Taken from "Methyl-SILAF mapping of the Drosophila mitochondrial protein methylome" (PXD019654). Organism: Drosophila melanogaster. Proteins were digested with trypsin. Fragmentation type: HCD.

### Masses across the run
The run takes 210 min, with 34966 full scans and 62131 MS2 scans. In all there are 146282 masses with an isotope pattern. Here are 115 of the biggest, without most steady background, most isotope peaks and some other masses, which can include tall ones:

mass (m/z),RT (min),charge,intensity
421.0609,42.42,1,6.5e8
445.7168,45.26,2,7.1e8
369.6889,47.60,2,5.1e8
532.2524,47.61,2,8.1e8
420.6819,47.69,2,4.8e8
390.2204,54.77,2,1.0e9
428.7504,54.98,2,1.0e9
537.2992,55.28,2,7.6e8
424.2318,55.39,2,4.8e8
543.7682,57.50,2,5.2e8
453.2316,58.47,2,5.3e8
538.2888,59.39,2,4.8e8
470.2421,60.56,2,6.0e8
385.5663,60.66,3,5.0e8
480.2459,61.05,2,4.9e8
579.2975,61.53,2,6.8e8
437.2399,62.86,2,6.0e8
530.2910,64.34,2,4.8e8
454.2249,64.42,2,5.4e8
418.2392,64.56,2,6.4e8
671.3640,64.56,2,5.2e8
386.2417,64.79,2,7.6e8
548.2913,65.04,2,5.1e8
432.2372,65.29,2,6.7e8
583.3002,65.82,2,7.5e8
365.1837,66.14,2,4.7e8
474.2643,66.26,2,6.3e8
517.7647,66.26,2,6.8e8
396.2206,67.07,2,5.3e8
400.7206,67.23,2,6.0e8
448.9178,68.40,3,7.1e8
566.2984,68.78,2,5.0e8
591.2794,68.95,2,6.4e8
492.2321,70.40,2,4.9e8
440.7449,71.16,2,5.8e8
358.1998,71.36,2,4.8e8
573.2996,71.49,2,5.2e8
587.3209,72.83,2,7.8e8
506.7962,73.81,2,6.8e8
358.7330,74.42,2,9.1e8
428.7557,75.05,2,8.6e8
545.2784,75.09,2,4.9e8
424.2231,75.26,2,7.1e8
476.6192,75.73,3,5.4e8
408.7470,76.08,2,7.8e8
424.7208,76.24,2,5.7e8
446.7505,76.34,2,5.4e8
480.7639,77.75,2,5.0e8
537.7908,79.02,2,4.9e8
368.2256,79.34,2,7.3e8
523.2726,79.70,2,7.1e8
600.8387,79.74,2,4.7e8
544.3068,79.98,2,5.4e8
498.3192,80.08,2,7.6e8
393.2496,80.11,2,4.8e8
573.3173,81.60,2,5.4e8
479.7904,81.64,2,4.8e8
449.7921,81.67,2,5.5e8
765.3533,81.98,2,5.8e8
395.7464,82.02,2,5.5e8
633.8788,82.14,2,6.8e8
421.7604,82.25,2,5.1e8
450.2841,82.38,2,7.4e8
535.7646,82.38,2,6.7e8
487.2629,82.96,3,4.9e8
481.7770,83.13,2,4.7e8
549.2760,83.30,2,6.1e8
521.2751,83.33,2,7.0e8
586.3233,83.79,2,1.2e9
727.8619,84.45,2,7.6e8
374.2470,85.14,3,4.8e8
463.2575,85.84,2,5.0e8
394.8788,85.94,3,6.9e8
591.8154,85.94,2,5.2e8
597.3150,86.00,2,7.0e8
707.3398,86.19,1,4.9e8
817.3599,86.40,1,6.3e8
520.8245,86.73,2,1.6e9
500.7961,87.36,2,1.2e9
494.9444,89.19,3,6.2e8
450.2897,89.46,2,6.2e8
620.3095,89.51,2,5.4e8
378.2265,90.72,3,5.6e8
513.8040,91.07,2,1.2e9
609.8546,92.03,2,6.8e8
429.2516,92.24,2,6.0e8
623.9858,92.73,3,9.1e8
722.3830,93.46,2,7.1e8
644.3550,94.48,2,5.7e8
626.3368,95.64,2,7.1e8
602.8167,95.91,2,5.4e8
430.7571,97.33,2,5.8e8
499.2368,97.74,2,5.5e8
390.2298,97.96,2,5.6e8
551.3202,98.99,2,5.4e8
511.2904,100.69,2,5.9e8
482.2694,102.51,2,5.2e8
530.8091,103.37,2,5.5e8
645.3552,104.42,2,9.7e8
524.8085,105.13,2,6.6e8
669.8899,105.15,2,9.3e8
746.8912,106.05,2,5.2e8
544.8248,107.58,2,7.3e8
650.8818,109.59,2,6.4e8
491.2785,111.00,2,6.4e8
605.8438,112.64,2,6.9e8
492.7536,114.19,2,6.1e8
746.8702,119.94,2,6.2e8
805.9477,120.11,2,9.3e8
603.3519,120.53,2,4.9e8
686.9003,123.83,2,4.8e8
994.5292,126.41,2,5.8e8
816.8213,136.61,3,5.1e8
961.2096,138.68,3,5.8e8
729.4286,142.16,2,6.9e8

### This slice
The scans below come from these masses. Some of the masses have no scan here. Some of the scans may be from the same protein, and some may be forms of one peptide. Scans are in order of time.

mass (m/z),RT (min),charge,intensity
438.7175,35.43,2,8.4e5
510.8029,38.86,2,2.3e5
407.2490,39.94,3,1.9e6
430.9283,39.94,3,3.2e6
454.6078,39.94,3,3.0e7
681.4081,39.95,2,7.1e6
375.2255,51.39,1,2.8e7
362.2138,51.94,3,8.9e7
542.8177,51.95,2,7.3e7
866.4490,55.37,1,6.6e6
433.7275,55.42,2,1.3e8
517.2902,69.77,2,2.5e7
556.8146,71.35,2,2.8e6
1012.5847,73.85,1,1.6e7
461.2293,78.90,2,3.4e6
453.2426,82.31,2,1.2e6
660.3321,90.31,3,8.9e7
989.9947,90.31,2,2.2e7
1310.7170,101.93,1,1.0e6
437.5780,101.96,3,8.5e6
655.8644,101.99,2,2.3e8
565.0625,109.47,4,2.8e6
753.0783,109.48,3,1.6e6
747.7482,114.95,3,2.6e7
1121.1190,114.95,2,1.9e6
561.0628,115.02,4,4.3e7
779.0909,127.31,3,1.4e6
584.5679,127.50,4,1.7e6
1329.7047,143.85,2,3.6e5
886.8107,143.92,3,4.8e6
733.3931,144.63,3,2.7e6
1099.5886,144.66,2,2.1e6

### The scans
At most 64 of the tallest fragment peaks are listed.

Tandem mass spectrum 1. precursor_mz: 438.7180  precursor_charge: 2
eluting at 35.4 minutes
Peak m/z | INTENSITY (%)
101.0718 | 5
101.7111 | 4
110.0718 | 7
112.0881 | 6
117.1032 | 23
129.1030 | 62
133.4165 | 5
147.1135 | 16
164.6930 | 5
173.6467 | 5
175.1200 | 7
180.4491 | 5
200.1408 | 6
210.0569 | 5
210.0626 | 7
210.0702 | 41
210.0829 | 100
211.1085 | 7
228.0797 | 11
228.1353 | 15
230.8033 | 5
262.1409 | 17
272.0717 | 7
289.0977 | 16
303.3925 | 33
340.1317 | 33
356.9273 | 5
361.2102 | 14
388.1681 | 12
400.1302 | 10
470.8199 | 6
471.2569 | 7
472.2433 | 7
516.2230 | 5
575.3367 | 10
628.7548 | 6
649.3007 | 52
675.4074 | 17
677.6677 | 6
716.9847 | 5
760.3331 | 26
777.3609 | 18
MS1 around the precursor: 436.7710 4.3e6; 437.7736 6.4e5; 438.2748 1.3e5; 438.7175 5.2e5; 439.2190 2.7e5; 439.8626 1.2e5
Potential peptides:
1. VQC(cam)QVDK: 0.99
Peak assignments:
101.07  immonium Q
129.10  y1-H2O
147.11  y1
200.14  a2
211.11  b2-NH3
228.14  b2
262.14  y2
361.21  y3
388.17  b3
471.26  y4-H2O
472.24  y4-NH3
516.22  b4
649.30  y5
760.33  y6-NH3
777.36  y6

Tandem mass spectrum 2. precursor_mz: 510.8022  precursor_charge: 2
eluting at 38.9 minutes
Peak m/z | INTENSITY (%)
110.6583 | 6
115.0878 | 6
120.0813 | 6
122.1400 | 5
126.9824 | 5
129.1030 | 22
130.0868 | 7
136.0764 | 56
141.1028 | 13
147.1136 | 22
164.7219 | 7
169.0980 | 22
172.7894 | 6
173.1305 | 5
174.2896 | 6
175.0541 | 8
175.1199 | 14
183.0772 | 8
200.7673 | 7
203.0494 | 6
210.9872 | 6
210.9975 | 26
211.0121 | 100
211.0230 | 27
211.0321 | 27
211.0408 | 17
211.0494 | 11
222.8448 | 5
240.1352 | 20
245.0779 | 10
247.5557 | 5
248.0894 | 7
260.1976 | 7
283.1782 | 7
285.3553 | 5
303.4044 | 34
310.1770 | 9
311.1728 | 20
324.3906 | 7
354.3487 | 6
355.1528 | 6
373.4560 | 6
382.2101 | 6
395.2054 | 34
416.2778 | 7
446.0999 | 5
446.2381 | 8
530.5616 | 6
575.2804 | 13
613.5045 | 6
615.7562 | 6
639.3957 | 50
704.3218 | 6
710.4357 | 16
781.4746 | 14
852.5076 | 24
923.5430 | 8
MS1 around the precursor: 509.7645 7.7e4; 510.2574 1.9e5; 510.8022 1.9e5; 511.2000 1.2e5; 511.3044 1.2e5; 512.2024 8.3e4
Potential peptides:
1. PAAAAPAKAPR: 0.99
Peak assignments:
141.10  a2
169.10  b2
175.12  y1
240.14  b3
283.18  a4
311.17  b4
382.21  b5
639.40  y6
710.44  y7
781.47  y8
852.51  y9
923.54  y10

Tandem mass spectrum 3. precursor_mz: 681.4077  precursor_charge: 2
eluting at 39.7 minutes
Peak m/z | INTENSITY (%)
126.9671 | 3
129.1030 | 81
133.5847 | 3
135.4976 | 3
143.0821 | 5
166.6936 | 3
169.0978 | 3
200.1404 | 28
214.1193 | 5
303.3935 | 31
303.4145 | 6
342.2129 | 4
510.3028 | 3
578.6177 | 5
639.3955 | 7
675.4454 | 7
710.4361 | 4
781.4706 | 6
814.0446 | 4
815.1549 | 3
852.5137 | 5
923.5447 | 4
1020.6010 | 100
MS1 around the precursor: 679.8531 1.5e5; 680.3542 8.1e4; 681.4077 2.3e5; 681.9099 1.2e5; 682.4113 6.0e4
Against scan 2, this peptide measures about 341.21 Da heavier. Shared peaks include scan 2's y6, y7, y8, y9 and y10. Shifted by that mass: scan 2's b2 to 510.30 (b6 here).
Potential peptides:
1. AAAKPAAAAPAKAPR: 0.99
Peak assignments:
143.08  b2
169.10  int(PA)
200.14  int(AK)
214.12  b3
342.21  b4
510.30  b6
639.40  y6
710.44  y7
781.47  y8
852.51  y9
923.54  y10
1020.60  y11

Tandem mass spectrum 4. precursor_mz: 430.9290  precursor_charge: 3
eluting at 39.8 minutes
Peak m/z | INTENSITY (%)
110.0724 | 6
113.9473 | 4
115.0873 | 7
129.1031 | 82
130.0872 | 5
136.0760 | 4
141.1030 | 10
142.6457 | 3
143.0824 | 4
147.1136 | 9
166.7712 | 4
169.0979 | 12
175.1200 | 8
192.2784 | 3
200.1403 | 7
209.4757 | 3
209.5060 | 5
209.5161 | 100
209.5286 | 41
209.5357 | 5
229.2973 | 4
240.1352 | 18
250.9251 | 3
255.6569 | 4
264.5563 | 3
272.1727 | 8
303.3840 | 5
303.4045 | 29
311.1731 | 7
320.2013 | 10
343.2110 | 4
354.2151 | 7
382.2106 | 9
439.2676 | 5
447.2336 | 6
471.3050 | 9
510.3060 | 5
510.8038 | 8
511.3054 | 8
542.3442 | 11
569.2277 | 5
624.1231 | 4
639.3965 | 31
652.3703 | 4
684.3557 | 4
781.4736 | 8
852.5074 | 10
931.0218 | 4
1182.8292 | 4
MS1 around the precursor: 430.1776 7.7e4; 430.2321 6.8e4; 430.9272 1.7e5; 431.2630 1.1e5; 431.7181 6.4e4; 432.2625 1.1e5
Compared with scan 3, the neutral mass is about 71.04 Da lighter. The two peak together, so the shorter may have broken off the longer in the ion source. Recurring here: scan 3's b2, y6, y8 and y9. Shifted by that mass: scan 3's b6 to 439.27 (b5 here).
Potential peptides:
1. AAKPAAAAPAKAPR: 0.99
Peak assignments:
115.09  a2
143.08  b2
175.12  y1
240.14  int(PAA)
255.66  b6^2
272.17  y2
311.17  int(PAAA)
320.20  y6^2
343.21  y3
382.21  int(PAAAA)
439.27  b5
471.31  y4
510.31  b6
510.80  y11^2
511.31  y11^2 iso1
542.34  y5
639.40  y6
781.47  y8
852.51  y9

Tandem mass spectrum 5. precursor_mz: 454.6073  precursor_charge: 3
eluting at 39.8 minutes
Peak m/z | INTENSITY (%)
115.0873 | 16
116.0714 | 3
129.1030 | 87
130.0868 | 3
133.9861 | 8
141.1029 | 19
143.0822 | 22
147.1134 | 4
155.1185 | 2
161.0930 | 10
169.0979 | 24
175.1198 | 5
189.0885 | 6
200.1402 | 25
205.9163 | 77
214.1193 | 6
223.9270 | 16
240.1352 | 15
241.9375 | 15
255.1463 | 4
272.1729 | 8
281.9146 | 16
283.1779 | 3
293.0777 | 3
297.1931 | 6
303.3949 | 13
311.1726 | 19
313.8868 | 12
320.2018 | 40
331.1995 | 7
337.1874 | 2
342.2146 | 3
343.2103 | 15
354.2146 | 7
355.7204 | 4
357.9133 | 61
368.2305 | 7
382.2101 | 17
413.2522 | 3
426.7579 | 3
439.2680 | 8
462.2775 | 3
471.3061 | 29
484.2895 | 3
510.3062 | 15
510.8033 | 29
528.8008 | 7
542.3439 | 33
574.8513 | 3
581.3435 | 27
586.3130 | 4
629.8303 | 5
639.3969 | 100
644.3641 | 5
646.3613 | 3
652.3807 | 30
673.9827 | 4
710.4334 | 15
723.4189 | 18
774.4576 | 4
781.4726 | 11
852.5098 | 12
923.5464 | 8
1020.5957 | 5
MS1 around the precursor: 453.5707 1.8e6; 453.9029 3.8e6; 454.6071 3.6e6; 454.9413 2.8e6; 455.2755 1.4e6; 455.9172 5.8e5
The same neutral mass as scan 3, in a different charge state and at about the same time. Recurring here: scan 3's b4, b6, y6, y7, y8, y9, y10 and y11.
Potential peptides:
1. AAAKPAAAAPAKAPR: 0.99
Peak assignments:
115.09  a2
141.10  int(PA-CO)
143.08  b2
169.10  int(PA)
175.12  y1
200.14  int(AK)
214.12  b3
240.14  int(PAA)
255.15  y2-NH3
272.17  y2
297.19  int(AKP)
311.17  int(PAAA)
320.20  y6^2
342.21  b4
343.21  y3
355.72  y7^2
368.23  int(AAKP)
382.21  int(PAAAA)
426.76  y9^2
439.27  b5
462.28  y10^2
471.31  y4
510.31  b6
510.80  y11^2
542.34  y5
574.85  y12^2
581.34  b7
639.40  y6
652.38  b8
710.43  y7
723.42  b9
781.47  y8
852.51  y9
923.55  y10
1020.60  y11

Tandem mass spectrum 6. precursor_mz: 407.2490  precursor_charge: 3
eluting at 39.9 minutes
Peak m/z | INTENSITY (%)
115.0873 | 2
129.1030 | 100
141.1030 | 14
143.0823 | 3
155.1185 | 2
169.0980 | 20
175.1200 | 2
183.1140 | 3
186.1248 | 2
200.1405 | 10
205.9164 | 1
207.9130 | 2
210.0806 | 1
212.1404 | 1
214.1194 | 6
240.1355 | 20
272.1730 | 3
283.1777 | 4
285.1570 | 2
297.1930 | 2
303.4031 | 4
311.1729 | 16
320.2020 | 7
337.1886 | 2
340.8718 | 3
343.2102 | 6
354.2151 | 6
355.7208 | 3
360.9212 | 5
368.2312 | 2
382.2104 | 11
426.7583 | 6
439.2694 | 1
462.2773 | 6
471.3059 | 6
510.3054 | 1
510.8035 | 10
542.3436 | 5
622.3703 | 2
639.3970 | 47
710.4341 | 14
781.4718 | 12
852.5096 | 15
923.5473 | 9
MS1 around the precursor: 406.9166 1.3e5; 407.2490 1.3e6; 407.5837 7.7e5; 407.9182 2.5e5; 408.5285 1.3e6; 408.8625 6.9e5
Compared with scan 4, the neutral mass is about 71.04 Da lighter. The two peak together, so the shorter may have broken off the longer in the ion source. The peaks in common include that scan's y3, y4, y5, y6, y6^2, y8, y9 and y11^2. Moved by the same mass: scan 4's b5 to 368.23 (b4 here), b6 to 439.27 (b5 here).
Potential peptides:
1. AKPAAAAPAKAPR: 0.99
Peak assignments:
115.09  int(AA-CO)
141.10  int(PA-CO)
143.08  int(AA)
169.10  int(PA)
175.12  y1
183.11  b2-NH3
200.14  b2
214.12  int(AAA)
240.14  int(PAA)
272.17  y2
285.16  int(AAAA)
297.19  b3
311.17  int(PAAA)
320.20  y6^2
340.87  y11^3
343.21  y3
355.72  y7^2
368.23  b4
382.21  int(PAAAA)
426.76  y9^2
439.27  b5
462.28  y10^2
471.31  y4
510.31  b6
510.80  y11^2
542.34  y5
622.37  y6-NH3
639.40  y6
710.43  y7
781.47  y8
852.51  y9
923.55  y10

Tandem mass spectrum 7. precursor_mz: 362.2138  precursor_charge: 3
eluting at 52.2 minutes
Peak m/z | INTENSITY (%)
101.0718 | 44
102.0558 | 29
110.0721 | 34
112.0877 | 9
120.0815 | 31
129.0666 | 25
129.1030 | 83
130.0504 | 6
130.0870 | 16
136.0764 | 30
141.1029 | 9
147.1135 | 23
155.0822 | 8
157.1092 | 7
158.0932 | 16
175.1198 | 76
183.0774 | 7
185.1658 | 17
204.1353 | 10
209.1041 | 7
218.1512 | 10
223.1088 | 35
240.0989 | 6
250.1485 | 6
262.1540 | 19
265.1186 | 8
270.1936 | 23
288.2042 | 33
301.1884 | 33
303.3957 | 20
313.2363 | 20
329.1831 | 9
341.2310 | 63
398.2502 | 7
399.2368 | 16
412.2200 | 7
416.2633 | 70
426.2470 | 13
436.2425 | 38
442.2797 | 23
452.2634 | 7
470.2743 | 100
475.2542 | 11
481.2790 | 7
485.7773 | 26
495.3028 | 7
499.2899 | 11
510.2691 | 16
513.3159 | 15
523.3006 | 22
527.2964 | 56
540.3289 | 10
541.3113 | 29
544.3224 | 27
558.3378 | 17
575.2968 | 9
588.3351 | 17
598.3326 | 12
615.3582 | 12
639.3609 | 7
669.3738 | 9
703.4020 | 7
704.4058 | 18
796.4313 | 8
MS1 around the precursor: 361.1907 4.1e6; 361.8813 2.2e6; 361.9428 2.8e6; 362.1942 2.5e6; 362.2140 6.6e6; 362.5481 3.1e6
Potential peptides:
1. RLAEAQQLR: 0.99
Peak assignments:
101.07  immonium Q
102.06  immonium E
112.09  immonium R-NH3
157.11  y1-H2O
158.09  y1-NH3
175.12  y1
262.15  b5-H2O^2
270.19  b2
288.20  y2
313.24  a3
341.23  b3
398.25  y3-H2O
399.24  y3-NH3
416.26  y3
442.28  a4
452.26  b4-H2O
470.27  b4
513.32  a5
523.30  b5-H2O
527.30  y4-NH3
541.31  b5
544.32  y4
598.33  y5-NH3
615.36  y5
669.37  b6

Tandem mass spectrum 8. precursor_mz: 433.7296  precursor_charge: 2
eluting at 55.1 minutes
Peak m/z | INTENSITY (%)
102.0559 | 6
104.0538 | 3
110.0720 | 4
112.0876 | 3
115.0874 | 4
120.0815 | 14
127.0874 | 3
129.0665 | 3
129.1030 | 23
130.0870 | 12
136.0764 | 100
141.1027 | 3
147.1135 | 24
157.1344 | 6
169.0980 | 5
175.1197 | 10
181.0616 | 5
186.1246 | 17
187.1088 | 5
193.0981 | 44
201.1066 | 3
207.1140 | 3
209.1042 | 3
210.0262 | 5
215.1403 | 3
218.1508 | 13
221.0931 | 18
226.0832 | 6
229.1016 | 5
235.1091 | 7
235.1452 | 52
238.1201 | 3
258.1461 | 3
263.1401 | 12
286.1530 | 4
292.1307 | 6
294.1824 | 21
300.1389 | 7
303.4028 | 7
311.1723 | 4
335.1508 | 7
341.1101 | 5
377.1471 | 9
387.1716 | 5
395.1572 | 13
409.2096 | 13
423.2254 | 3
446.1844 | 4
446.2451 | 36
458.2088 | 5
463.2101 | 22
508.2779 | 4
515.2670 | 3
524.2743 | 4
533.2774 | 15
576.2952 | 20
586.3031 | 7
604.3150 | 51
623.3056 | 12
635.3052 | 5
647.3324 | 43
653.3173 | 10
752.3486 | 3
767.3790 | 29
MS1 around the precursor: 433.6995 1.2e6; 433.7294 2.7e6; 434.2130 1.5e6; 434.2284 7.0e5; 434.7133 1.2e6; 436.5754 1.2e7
Potential peptides:
1. VYASPMAK: 0.99
Peak assignments:
104.05  immonium M
129.10  y1-H2O
130.09  y1-NH3
136.08  immonium Y
147.11  y1
201.11  int(PM-CO)
207.11  int(YA-CO)
218.15  y2
229.10  int(PM)
235.11  int(YA)
235.15  a2
263.14  b2
300.14  int(PMA)
387.17  int(ASPM)
446.25  y4
515.27  y5-H2O
533.28  y5
586.30  y6-H2O
604.32  y6
767.38  y7

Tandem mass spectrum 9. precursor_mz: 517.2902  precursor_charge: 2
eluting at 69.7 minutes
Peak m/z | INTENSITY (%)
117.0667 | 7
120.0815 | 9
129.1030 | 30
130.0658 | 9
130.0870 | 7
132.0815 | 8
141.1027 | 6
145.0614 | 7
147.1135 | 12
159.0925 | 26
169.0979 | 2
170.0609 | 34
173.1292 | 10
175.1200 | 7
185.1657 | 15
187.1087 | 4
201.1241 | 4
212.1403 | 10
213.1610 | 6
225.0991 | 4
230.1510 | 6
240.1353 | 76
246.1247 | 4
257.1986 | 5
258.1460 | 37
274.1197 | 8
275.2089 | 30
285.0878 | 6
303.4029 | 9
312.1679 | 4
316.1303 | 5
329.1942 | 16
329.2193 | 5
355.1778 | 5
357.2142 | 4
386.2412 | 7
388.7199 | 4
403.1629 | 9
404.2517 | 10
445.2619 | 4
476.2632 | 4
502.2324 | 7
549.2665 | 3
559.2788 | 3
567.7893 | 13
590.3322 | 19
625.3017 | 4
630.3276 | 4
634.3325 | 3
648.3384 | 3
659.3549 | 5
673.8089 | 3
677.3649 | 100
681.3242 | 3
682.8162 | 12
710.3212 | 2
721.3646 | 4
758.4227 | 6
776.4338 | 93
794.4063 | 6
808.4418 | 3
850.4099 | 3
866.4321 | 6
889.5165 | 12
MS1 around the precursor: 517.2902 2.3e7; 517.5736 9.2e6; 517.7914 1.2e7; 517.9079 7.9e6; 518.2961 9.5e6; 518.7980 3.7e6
Potential peptides:
1. GSIVSWEKK: 0.99
Peak assignments:
117.07  a2
129.10  y1-H2O
130.09  y1-NH3
145.06  b2
147.11  y1
159.09  immonium W
169.10  int(VS-H2O)
173.13  int(SI-CO)
185.17  int(IV-CO)
187.11  int(VS)
201.12  int(SI)
213.16  int(IV)
230.15  a3
240.14  b3-H2O
246.12  int(SW-CO)
257.20  y2-H2O
258.15  b3
274.12  int(SW)
275.21  y2
316.13  int(WE)
329.22  a4
357.21  b4
386.24  y3-H2O
388.72  y6^2
403.16  int(SWE)
404.25  y3
445.26  y7^2
502.23  int(VSWE)
590.33  y4
630.33  b6
659.35  y5-H2O
677.36  y5
758.42  y6-H2O
776.43  y6
889.52  y7
Apparently also in the isolation window: WDDQRESGTFPGR/3 at m/z 517.57, with y1 175.12, y3 329.19, y4 476.26, y6 634.33, y7 721.36, y8 850.41

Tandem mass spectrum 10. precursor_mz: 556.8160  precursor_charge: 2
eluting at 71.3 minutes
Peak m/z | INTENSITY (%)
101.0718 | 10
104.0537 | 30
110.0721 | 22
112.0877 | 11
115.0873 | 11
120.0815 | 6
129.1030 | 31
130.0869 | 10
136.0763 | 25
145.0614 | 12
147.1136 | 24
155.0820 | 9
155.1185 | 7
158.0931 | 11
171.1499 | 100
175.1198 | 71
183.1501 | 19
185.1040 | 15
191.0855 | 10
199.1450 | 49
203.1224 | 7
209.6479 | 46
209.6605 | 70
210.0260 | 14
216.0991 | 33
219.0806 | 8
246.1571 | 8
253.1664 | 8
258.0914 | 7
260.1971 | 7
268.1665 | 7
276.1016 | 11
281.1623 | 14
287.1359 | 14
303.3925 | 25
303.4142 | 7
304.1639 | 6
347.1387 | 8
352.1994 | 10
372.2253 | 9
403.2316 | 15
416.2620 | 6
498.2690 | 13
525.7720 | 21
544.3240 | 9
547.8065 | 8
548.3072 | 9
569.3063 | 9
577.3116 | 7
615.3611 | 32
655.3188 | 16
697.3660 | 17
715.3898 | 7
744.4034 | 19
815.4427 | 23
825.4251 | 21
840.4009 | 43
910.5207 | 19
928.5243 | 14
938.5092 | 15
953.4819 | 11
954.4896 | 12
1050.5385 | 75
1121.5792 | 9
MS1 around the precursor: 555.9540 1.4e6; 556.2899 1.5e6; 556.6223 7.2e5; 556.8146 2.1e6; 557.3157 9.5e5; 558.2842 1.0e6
Compared with scan 7, this peptide measures about 28.00 Da heavier. Shared peaks include scan 7's y1, y3, y4 and y5. Moved by the same mass: scan 7's b4 to 498.27, b5 to 569.31, b6 to 697.37.
Potential peptides:
1. (fo)-RLAEAQQLR: 0.85
Peak assignments:
101.07  immonium Q
112.09  immonium R-NH3
158.09  y1-NH3
175.12  y1
185.10  b1
281.16  b2-NH3
352.20  b3-NH3
416.26  y3
498.27  b4
544.32  y4
547.81  parent-H2O^2
548.31  parent-NH3^2
569.31  b5
615.36  y5
697.37  b6
744.40  y6
815.44  y7
825.43  b7
910.52  y8-H2O
928.52  y8
938.51  b8

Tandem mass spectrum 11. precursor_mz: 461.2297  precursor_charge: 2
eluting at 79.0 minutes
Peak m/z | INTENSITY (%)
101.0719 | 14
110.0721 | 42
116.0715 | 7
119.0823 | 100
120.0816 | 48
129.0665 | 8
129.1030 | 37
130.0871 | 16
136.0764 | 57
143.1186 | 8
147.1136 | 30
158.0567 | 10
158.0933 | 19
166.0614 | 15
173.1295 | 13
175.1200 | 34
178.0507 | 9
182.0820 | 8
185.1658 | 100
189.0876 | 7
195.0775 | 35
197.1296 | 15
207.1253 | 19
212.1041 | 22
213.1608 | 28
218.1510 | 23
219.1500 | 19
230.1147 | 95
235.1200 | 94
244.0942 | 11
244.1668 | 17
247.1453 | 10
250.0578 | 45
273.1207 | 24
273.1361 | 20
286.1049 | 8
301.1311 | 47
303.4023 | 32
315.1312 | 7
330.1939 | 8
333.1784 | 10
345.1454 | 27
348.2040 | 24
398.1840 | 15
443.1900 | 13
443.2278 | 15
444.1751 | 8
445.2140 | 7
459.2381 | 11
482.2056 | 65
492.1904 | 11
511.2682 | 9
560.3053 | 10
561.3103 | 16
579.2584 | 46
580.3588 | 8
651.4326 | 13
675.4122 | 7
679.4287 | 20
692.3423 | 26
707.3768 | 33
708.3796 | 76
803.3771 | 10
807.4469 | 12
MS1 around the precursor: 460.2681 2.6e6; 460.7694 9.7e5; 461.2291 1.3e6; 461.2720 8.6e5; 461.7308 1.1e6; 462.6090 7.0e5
Potential peptides:
1. TQLPHYY: 0.98
Peak assignments:
101.07  immonium Q
110.07  immonium H
136.08  immonium Y
182.08  y1
212.10  b2-H2O
230.11  b2
345.15  y2
348.20  int(LPH)
398.18  int(PHY)
482.21  y3
511.27  int(LPHY)
579.26  y4
692.34  y5
803.38  y6-NH3

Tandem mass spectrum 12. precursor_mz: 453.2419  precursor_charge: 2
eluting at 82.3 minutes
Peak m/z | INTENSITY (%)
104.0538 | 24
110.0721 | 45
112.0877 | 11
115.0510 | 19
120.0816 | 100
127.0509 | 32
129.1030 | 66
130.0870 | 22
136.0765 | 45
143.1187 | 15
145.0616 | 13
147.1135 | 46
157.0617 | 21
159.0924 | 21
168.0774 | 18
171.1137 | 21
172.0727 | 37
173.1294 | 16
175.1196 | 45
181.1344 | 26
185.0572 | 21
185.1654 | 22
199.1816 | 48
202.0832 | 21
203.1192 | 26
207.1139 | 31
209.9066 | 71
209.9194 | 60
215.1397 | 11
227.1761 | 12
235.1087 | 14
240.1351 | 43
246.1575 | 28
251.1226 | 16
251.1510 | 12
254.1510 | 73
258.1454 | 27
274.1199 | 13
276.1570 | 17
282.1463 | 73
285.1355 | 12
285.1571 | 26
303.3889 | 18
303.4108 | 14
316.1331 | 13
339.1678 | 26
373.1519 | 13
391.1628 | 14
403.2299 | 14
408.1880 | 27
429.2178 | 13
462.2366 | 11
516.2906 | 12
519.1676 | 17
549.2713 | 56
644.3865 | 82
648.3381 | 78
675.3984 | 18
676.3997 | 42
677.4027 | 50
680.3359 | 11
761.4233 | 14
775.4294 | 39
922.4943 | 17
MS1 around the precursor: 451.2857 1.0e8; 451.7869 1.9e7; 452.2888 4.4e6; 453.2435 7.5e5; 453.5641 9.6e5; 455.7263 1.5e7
Compared with scan 9, the neutral mass is about 128.10 Da lighter. The peaks in common include that scan's b2, b3 and y1. Shifted by that mass: that scan's y3 to 276.16 (y2 here), y4 to 462.24 (y3 here), y5 to 549.27 (y4 here), y6 to 648.34 (y5 here), y7 to 761.42 (y6 here).
Potential peptides:
1. GSIVSWEK: 0.99
Peak assignments:
127.05  b2-H2O
129.10  y1-H2O
130.09  y1-NH3
145.06  b2
147.11  y1
159.09  immonium W
240.14  b3-H2O
258.15  b3
276.16  y2
462.24  y3
549.27  y4
648.34  y5
761.42  y6

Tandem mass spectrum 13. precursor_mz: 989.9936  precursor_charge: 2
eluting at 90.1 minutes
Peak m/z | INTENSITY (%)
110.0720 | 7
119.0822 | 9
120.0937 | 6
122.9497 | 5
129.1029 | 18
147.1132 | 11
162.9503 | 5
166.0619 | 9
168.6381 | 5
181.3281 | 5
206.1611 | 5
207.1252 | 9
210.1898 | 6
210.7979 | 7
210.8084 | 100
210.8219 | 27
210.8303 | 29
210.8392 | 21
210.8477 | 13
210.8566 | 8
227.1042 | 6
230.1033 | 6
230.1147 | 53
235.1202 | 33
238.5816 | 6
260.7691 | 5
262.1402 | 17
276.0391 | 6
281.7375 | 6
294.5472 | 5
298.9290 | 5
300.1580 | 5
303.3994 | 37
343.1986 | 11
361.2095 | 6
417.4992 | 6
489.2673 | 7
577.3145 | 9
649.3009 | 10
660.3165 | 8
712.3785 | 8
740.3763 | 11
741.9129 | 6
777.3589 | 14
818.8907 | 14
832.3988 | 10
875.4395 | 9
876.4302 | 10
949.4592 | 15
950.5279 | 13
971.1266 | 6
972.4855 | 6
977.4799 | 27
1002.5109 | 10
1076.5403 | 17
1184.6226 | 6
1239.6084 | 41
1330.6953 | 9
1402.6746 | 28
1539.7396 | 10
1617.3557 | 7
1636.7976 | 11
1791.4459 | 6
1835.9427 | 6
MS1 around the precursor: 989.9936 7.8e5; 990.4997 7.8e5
Compared with scan 11, this peptide measures about 1057.53 Da heavier. The peaks in common include that scan's b2. Shifted by that mass: scan 11's y1 to 1239.61 (y10 here), y2 to 1402.67 (y11 here), y3 to 1539.74 (y12 here), y4 to 1636.80 (y13 here).
Potential peptides:
1. TQLPHYYVTVQC(cam)QVDK: 0.99
Peak assignments:
110.07  immonium H
129.10  y1-H2O
147.11  y1
207.13  int(PH-CO)
230.11  b2
235.12  int(PH)
262.14  y2
343.20  b3
361.21  y3
489.27  y4
577.31  b5
649.30  y5
660.32  int(PHYYV)
712.38  a6
740.38  b6
777.36  y6
818.89  y13^2
875.44  y14^2
876.43  y7
977.48  y8
1002.51  b8
1076.54  y9
1184.62  b10-H2O
1239.61  y10
1330.70  b11
1402.67  y11
1539.74  y12
1636.80  y13

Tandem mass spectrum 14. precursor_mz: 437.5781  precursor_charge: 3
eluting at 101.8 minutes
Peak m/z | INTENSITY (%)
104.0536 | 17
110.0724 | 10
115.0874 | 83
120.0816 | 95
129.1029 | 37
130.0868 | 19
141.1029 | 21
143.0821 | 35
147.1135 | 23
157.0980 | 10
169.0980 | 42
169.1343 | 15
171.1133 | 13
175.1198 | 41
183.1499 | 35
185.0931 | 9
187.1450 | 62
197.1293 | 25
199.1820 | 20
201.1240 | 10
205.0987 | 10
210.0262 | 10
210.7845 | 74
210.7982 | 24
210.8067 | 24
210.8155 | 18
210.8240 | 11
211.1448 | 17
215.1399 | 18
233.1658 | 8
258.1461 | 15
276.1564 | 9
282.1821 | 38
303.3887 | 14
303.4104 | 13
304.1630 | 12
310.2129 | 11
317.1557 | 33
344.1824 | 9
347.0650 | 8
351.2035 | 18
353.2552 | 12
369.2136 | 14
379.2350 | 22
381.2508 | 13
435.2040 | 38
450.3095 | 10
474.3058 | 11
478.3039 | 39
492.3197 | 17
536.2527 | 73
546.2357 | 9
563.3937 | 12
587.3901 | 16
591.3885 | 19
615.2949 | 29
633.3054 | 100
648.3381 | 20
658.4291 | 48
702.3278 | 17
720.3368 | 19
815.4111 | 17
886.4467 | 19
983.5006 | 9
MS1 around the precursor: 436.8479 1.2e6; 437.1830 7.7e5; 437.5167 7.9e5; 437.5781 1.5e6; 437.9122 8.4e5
Potential peptides:
1. VPLPALSPTMER: 0.99
Peak assignments:
104.05  immonium M
169.13  a2
175.12  y1
197.13  b2
282.18  int(LPA)
304.16  y2
310.21  b3
317.16  y5^2
369.21  int(PALS)
379.24  int(PLPA)
435.20  y3
450.31  a5
478.30  b5
492.32  int(PLPAL)
536.25  y4
563.39  a6
591.39  b6
615.29  y5-H2O
633.31  y5
702.33  y6-H2O
720.34  y6
815.41  y7-H2O
886.45  y8-H2O
983.50  y9-H2O

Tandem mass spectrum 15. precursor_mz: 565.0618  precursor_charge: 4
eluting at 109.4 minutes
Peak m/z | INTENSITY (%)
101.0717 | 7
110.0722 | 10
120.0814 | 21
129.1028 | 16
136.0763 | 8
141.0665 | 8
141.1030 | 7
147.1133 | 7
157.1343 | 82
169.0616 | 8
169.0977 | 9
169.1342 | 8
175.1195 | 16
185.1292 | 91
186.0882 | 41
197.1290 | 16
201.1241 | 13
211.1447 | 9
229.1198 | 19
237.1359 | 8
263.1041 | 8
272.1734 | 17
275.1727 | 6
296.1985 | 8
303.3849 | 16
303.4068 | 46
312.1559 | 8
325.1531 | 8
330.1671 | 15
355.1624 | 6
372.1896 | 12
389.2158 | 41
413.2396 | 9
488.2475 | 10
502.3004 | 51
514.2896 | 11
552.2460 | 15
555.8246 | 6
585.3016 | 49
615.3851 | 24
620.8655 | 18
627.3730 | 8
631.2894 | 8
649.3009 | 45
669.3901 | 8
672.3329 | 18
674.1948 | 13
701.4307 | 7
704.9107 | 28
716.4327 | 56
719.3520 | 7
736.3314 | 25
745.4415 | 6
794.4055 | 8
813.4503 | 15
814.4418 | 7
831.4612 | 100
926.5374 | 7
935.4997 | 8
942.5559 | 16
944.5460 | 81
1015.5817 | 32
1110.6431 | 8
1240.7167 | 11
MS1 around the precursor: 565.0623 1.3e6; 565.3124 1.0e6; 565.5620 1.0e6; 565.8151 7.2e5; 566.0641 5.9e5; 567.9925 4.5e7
Potential peptides:
1. ANLPEHIRVPLPALSPTM(ox)ER: 0.90
Peak assignments:
110.07  immonium H
169.06  b2-NH3
175.12  y1
186.09  b2
325.15  y5^2
488.25  y4-CH4SO
552.25  y4
585.30  y5-CH4SO
620.87  b11^2
631.29  y5-H2O
649.30  y5
669.39  b12^2
672.33  y6-CH4SO
704.91  b13^2
736.33  y6
1240.72  b11

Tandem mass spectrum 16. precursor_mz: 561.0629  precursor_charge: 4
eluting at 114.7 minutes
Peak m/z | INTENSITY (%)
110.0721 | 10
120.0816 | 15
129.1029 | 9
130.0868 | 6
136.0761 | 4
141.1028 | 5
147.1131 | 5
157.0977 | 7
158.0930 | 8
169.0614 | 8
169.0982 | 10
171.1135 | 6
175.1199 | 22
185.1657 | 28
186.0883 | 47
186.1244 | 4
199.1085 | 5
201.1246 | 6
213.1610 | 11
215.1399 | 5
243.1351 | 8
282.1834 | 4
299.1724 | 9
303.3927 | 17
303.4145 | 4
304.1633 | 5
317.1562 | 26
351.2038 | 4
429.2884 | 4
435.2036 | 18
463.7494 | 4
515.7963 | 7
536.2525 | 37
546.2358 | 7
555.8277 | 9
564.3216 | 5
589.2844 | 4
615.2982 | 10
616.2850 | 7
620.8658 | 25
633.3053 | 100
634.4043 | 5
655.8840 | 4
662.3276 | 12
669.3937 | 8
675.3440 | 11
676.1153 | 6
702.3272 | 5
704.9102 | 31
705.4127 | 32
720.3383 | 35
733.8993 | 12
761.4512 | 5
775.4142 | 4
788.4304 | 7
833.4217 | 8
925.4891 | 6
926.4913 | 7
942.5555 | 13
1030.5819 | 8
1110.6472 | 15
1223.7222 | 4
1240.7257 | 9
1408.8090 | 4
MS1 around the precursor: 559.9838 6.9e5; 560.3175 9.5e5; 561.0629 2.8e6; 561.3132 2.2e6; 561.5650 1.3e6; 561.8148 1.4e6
Compared with scan 15, the neutral mass is about 16.00 Da lighter. Recurring here: scan 15's b2, b11, b11^2, b12^2, b13^2 and y1. Moved by the same mass, divided by the ion's charge: scan 15's y4 to 536.25, y5 to 633.31, y5^2 to 317.16, y6 to 720.34.
Potential peptides:
1. ANLPEHIRVPLPALSPTMER: 0.99
Peak assignments:
110.07  immonium H
141.10  int(PA-CO)
158.09  a2
169.06  b2-NH3
169.10  int(PA)
171.11  int(PT-CO)
175.12  y1
186.09  b2
199.11  int(PT)
201.12  int(LS)
282.18  int(LPA)
299.17  b3
304.16  y2
317.16  y5^2
435.20  y3
515.80  b9^2
536.25  y4
564.32  b10^2
615.30  y5-H2O
616.29  y5-NH3
620.87  b11^2
633.31  y5
662.33  b6
669.39  b12^2
702.33  y6-H2O
704.91  b13^2
705.41  b13^2 iso1
720.34  y6
761.45  b14^2
775.41  b7
833.42  y7
1030.58  b9
1240.73  b11
1408.81  b13

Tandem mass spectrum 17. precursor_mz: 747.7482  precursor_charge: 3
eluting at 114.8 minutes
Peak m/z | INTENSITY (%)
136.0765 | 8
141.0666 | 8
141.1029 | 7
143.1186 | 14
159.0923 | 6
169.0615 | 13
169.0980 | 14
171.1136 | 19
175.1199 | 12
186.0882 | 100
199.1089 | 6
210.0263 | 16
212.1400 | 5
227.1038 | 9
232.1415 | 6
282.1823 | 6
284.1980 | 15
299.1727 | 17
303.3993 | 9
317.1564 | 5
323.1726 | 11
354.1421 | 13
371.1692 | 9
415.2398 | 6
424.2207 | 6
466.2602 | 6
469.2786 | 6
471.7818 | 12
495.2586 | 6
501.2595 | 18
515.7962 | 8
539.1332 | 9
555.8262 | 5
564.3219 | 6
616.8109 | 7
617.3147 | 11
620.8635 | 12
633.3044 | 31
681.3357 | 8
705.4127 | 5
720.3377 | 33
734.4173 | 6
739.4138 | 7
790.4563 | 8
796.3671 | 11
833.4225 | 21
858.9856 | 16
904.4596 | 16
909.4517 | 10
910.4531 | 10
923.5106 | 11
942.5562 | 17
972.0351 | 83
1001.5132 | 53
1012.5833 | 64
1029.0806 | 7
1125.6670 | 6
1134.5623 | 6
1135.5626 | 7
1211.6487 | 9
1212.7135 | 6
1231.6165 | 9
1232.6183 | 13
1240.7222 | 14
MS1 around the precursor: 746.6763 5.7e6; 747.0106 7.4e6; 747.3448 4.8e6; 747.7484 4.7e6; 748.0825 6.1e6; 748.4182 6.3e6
The same neutral mass as scan 16, in a different charge state and at about the same time. Recurring here: that scan's b10^2, b11, b11^2, y1, y5, y5^2, y6 and y7.
Potential peptides:
1. ANLPEHIRVPLPALSPTMER: 0.99
Peak assignments:
141.10  int(PA-CO)
169.06  b2-NH3
169.10  int(PA)
171.11  int(PT-CO)
175.12  y1
186.09  b2
199.11  int(PT)
227.10  int(PE)
282.18  int(LPA)
299.17  b3
317.16  y5^2
466.26  b8^2
501.26  y9^2
515.80  b9^2
564.32  b10^2
620.86  b11^2
633.30  y5
720.34  y6
790.46  y14^2
833.42  y7
858.99  y15^2
904.46  y8
923.51  y16^2
972.04  y17^2
1001.51  y9
1211.65  y11
1240.72  b11

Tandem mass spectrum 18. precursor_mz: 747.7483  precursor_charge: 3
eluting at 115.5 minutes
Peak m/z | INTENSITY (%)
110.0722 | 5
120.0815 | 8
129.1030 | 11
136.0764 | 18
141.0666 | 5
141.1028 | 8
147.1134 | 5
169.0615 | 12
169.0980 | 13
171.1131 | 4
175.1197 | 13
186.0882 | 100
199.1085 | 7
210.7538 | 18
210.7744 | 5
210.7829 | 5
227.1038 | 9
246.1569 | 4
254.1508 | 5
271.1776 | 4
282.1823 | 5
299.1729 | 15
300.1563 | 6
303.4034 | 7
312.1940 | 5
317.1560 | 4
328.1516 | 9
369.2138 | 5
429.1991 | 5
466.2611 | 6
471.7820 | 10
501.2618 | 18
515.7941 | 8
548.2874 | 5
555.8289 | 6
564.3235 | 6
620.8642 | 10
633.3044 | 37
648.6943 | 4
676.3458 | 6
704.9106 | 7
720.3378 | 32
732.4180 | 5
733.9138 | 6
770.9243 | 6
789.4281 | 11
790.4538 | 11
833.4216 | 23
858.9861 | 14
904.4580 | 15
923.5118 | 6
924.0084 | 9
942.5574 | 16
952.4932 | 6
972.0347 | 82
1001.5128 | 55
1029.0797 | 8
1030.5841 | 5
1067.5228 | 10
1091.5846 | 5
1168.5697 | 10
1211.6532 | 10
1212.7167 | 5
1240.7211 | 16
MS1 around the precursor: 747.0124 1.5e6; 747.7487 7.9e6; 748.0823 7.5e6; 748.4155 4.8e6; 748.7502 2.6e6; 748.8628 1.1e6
The same precursor as scan 17. Shared peaks include that scan's y8, y9, y9^2, y11, y14^2, y15^2, y16^2 and y17^2.
Potential peptides:
1. ANLPEHIRVPLPALSPTMER: 0.99
Peak assignments:
110.07  immonium H
141.10  int(PA-CO)
169.06  b2-NH3
169.10  int(PA)
171.11  int(PT-CO)
175.12  y1
186.09  b2
199.11  int(PT)
227.10  int(PE)
271.18  a3
282.18  int(LPA)
299.17  b3
317.16  y5^2
369.21  int(PALS)
466.26  b8^2
501.26  y9^2
515.79  b9^2
564.32  b10^2
620.86  b11^2
633.30  y5
704.91  b13^2
720.34  y6
732.42  int(PEHIRV)
733.91  y13^2
790.45  y14^2
833.42  y7
858.99  y15^2
904.46  y8
923.51  y16^2
924.01  y16^2 iso1
972.03  y17^2
1001.51  y9
1030.58  b9
1211.65  y11
1240.72  b11

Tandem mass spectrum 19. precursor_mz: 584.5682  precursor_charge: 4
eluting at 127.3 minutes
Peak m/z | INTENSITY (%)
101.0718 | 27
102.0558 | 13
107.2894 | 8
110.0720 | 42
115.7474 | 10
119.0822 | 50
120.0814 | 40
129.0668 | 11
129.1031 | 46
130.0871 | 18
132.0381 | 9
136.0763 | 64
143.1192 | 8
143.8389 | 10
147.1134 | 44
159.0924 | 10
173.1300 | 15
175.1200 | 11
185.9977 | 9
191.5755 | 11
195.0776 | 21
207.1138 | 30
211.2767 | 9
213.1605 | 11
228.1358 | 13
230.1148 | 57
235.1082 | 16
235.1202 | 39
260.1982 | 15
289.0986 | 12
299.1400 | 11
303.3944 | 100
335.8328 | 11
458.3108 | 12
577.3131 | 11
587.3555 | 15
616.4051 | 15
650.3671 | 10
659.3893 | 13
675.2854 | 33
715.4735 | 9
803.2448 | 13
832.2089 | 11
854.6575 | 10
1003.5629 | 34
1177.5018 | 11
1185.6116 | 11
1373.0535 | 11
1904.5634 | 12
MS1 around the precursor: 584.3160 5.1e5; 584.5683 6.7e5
Potential peptides:
1. TQLPHYYVTVQC(cam)QVDKLLK as its M+2 isotope: 0.90
Peak assignments:
101.07  immonium Q
110.07  immonium H
129.10  y1-H2O
130.09  y1-NH3
136.08  immonium Y
147.11  y1
230.11  b2
260.20  y2
577.31  b5
616.41  y5
715.47  y6
1003.56  y8

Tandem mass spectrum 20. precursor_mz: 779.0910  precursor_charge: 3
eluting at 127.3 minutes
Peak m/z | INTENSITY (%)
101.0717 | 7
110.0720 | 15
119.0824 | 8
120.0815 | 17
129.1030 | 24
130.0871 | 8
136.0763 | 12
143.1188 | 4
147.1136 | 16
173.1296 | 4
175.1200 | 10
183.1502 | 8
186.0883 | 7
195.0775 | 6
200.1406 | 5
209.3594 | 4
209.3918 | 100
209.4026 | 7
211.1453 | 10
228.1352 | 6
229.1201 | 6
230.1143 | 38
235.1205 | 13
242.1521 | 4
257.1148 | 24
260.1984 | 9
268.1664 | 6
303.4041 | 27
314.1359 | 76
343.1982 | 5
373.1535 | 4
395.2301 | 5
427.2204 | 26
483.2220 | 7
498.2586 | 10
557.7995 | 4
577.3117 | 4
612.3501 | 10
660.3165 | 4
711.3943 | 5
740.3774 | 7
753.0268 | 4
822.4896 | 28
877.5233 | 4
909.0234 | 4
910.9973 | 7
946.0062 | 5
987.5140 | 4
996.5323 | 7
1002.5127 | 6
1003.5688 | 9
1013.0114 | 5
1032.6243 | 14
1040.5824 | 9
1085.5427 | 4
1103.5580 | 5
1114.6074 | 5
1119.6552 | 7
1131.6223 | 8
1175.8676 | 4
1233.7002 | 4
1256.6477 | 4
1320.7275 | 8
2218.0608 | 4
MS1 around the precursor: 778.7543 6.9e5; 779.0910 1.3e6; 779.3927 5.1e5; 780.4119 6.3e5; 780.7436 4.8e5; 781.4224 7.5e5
Potential peptides:
1. TQLPHYYVTVQC(cam)QVDKLLK as its M+2 isotope: 0.99
Peak assignments:
101.07  immonium Q
110.07  immonium H
129.10  y1-H2O
130.09  y1-NH3
136.08  immonium Y
147.11  y1
230.11  b2
260.20  y2
343.20  b3
557.80  y9-NH3^2
577.31  b5
660.32  int(PHYYV)
740.38  b6
987.51  y16-NH3^2
1002.51  b8
1003.57  y8
1085.54  b9-H2O
1103.56  b9
1114.61  y9-NH3
1131.62  y9

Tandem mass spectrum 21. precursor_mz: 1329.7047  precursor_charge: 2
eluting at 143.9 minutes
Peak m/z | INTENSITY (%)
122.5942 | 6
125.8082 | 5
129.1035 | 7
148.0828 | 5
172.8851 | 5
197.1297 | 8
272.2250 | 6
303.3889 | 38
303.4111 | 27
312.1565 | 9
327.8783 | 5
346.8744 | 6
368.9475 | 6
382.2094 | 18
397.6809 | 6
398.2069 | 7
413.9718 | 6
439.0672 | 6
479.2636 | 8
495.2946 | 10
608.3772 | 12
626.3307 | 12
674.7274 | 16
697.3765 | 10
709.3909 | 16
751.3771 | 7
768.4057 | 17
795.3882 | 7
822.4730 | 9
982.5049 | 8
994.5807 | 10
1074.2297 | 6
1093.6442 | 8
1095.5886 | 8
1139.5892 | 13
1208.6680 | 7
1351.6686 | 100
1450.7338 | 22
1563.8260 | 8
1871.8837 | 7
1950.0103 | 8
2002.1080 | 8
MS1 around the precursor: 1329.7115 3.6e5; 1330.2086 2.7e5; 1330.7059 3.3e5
Potential peptides:
1. DVPVGQLLC(cam)IIVPDQGSVAAFANFK: 0.99
Peak assignments:
129.10  y1-H2O
197.13  int(VP)
312.16  b3
382.21  int(PVGQ)
479.26  y4
495.29  int(PVGQL)
608.38  int(PVGQLL)
626.33  y5
709.39  b7
751.38  y7-NH3
768.41  y7
822.47  b8
982.50  b9
1095.59  b10
1139.59  y11
1208.67  b11
1351.67  y13
1450.73  y14
1563.83  y15
1950.01  y18

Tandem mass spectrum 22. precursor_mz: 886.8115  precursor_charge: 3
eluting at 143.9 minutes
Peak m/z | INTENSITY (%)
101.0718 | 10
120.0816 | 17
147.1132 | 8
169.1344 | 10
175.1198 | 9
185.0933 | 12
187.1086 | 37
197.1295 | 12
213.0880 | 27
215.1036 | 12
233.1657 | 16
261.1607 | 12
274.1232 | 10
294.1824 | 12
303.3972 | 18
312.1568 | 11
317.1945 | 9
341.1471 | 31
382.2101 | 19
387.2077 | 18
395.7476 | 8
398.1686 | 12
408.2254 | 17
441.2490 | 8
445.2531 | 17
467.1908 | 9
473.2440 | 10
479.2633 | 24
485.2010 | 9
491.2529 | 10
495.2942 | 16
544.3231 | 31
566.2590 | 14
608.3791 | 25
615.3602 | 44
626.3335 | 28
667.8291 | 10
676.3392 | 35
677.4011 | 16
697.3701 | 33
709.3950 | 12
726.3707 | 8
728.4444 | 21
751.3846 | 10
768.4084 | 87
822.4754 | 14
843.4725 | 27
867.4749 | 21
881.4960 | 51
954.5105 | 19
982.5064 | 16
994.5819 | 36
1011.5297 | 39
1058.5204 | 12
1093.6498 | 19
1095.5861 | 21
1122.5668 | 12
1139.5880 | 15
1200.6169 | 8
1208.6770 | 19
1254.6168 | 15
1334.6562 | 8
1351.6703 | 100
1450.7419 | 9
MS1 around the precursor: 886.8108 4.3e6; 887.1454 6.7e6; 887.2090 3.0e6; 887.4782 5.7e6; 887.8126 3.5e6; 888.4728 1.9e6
The same neutral mass as scan 21, at another charge and at about the same time. The peaks in common include that scan's b10, b11, y4, y5, y7, y11, y13 and y14.
Potential peptides:
1. DVPVGQLLC(cam)IIVPDQGSVAAFANFK: 0.99
Peak assignments:
101.07  immonium Q
120.08  immonium F
147.11  y1
169.13  int(VP-CO)
185.09  int(PD-CO)
187.11  a2
197.13  int(VP)
213.09  int(PD)
215.10  b2
274.12  int(LC(cam))
294.18  y2
312.16  b3
341.15  int(PDQ)
382.21  int(PVGQ)
387.21  int(LLC(cam))
398.17  int(PDQG)
408.23  y3
479.26  y4
485.20  int(PDQGS)
495.29  int(PVGQL)
608.38  int(PVGQLL)
626.33  y5
667.83  y13-NH3^2
676.34  y13^2
697.37  y6
709.40  b7
751.38  y7-NH3
768.41  y7
822.48  b8
867.47  y8
954.51  y9
982.51  b9
1011.53  y10
1095.59  b10
1122.57  y11-NH3
1139.59  y11
1208.68  b11
1254.62  y12
1351.67  y13
1450.74  y14
Apparently also in the isolation window: IFETINPTTAEVIAEIQC(cam)ADKEDIDIAVQAAR/4 at m/z 886.96, with y1 175.12, b2 261.16, y3 317.19, y4 445.25, b4 491.25, y5 544.32, y6 615.36, y7 728.44, y8 843.47

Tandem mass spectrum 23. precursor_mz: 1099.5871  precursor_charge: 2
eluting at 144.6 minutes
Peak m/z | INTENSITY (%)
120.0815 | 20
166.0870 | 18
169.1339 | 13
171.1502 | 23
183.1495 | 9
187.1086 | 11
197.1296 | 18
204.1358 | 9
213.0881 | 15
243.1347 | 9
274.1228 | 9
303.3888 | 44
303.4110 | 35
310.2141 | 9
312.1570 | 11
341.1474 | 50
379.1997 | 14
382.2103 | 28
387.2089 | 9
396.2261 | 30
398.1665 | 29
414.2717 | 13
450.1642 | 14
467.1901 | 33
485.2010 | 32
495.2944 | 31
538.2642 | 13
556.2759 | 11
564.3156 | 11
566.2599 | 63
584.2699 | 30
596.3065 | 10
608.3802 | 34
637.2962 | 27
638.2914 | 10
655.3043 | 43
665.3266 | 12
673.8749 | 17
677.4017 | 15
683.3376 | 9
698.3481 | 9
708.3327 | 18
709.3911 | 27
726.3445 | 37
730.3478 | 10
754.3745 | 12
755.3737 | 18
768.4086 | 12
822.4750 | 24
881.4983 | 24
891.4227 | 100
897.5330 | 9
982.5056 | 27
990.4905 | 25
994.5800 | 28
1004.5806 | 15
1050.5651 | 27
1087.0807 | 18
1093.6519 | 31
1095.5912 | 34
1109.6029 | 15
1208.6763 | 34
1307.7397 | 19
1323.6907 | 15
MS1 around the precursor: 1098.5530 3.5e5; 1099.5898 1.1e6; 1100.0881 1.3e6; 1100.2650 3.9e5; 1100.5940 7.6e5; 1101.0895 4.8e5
Relative to scan 21, the neutral mass is about 460.24 Da lighter. Recurring here: scan 21's b3, b7, b8, b9, b10 and b11. Moved by the same mass: scan 21's y13 to 891.42 (y9 here), y14 to 990.49 (y10 here).
Potential peptides:
1. DVPVGQLLC(cam)IIVPDQGSVAAF: 0.90
Peak assignments:
120.08  immonium F
166.09  y1
187.11  a2
310.21  int(IVP)
312.16  b3
341.15  int(PDQ)
382.21  int(PVGQ)
387.21  int(LLC(cam))
398.17  int(PDQG)
485.20  int(PDQGS)
495.29  int(PVGQL)
584.27  int(PDQGSV)
596.31  b6
608.38  int(PVGQLL)
709.39  b7
822.48  b8
891.42  y9
982.51  b9
990.49  y10
1095.59  b10
1208.68  b11
1307.74  b12

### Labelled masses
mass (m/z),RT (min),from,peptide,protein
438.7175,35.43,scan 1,VQC(cam)QVDK,Dlat
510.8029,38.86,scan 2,PAAAAPAKAPR,Dlat
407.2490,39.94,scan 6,AKPAAAAPAKAPR,Dlat
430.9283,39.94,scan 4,AAKPAAAAPAKAPR,Dlat
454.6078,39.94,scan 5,AAAKPAAAAPAKAPR,Dlat
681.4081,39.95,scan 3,AAAKPAAAAPAKAPR,Dlat
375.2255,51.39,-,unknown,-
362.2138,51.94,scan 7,RLAEAQQLR,Dlat
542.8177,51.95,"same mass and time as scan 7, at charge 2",RLAEAQQLR,Dlat
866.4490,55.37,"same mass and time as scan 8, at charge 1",VYASPMAK,Dlat
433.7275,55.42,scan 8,VYASPMAK,Dlat
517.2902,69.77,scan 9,GSIVSWEKK,Dlat
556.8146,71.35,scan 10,(fo)-RLAEAQQLR,Dlat
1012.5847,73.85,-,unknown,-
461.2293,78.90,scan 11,TQLPHYY,Dlat
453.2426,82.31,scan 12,GSIVSWEK,Dlat
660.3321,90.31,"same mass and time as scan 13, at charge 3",TQLPHYYVTVQC(cam)QVDK,Dlat
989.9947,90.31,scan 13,TQLPHYYVTVQC(cam)QVDK,Dlat
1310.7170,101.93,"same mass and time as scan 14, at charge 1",VPLPALSPTMER,Dlat
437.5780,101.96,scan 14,VPLPALSPTMER,Dlat
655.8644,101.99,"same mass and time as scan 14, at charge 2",VPLPALSPTMER,Dlat
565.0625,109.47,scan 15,ANLPEHIRVPLPALSPTM(ox)ER,Dlat
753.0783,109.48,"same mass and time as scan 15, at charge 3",ANLPEHIRVPLPALSPTM(ox)ER,Dlat
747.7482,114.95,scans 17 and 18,ANLPEHIRVPLPALSPTMER,Dlat
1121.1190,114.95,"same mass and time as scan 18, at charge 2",ANLPEHIRVPLPALSPTMER,Dlat
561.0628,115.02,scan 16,ANLPEHIRVPLPALSPTMER,Dlat
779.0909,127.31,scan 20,TQLPHYYVTVQC(cam)QVDKLLK as its M+2 isotope,Dlat
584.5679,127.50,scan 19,TQLPHYYVTVQC(cam)QVDKLLK as its M+2 isotope,Dlat
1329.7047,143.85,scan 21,DVPVGQLLC(cam)IIVPDQGSVAAFANFK,Dlat
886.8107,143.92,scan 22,DVPVGQLLC(cam)IIVPDQGSVAAFANFK,Dlat
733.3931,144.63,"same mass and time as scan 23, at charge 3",DVPVGQLLC(cam)IIVPDQGSVAAF,Dlat
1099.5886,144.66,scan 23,DVPVGQLLC(cam)IIVPDQGSVAAF,Dlat

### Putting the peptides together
- Scans 1, 2, 3, 4, 5, 6, 7, 8, 9, 10, 11, 12, 13, 14, 15, 16, 17, 18, 19, 20, 21, 22 and 23: 16 peptides of dihydrolipoyllysine-residue acetyltransferase (Dlat, Q9VM14). These scans cover residues 75-103, 145-169, 225-241, 263-277 and 304-322 of its 512 residues.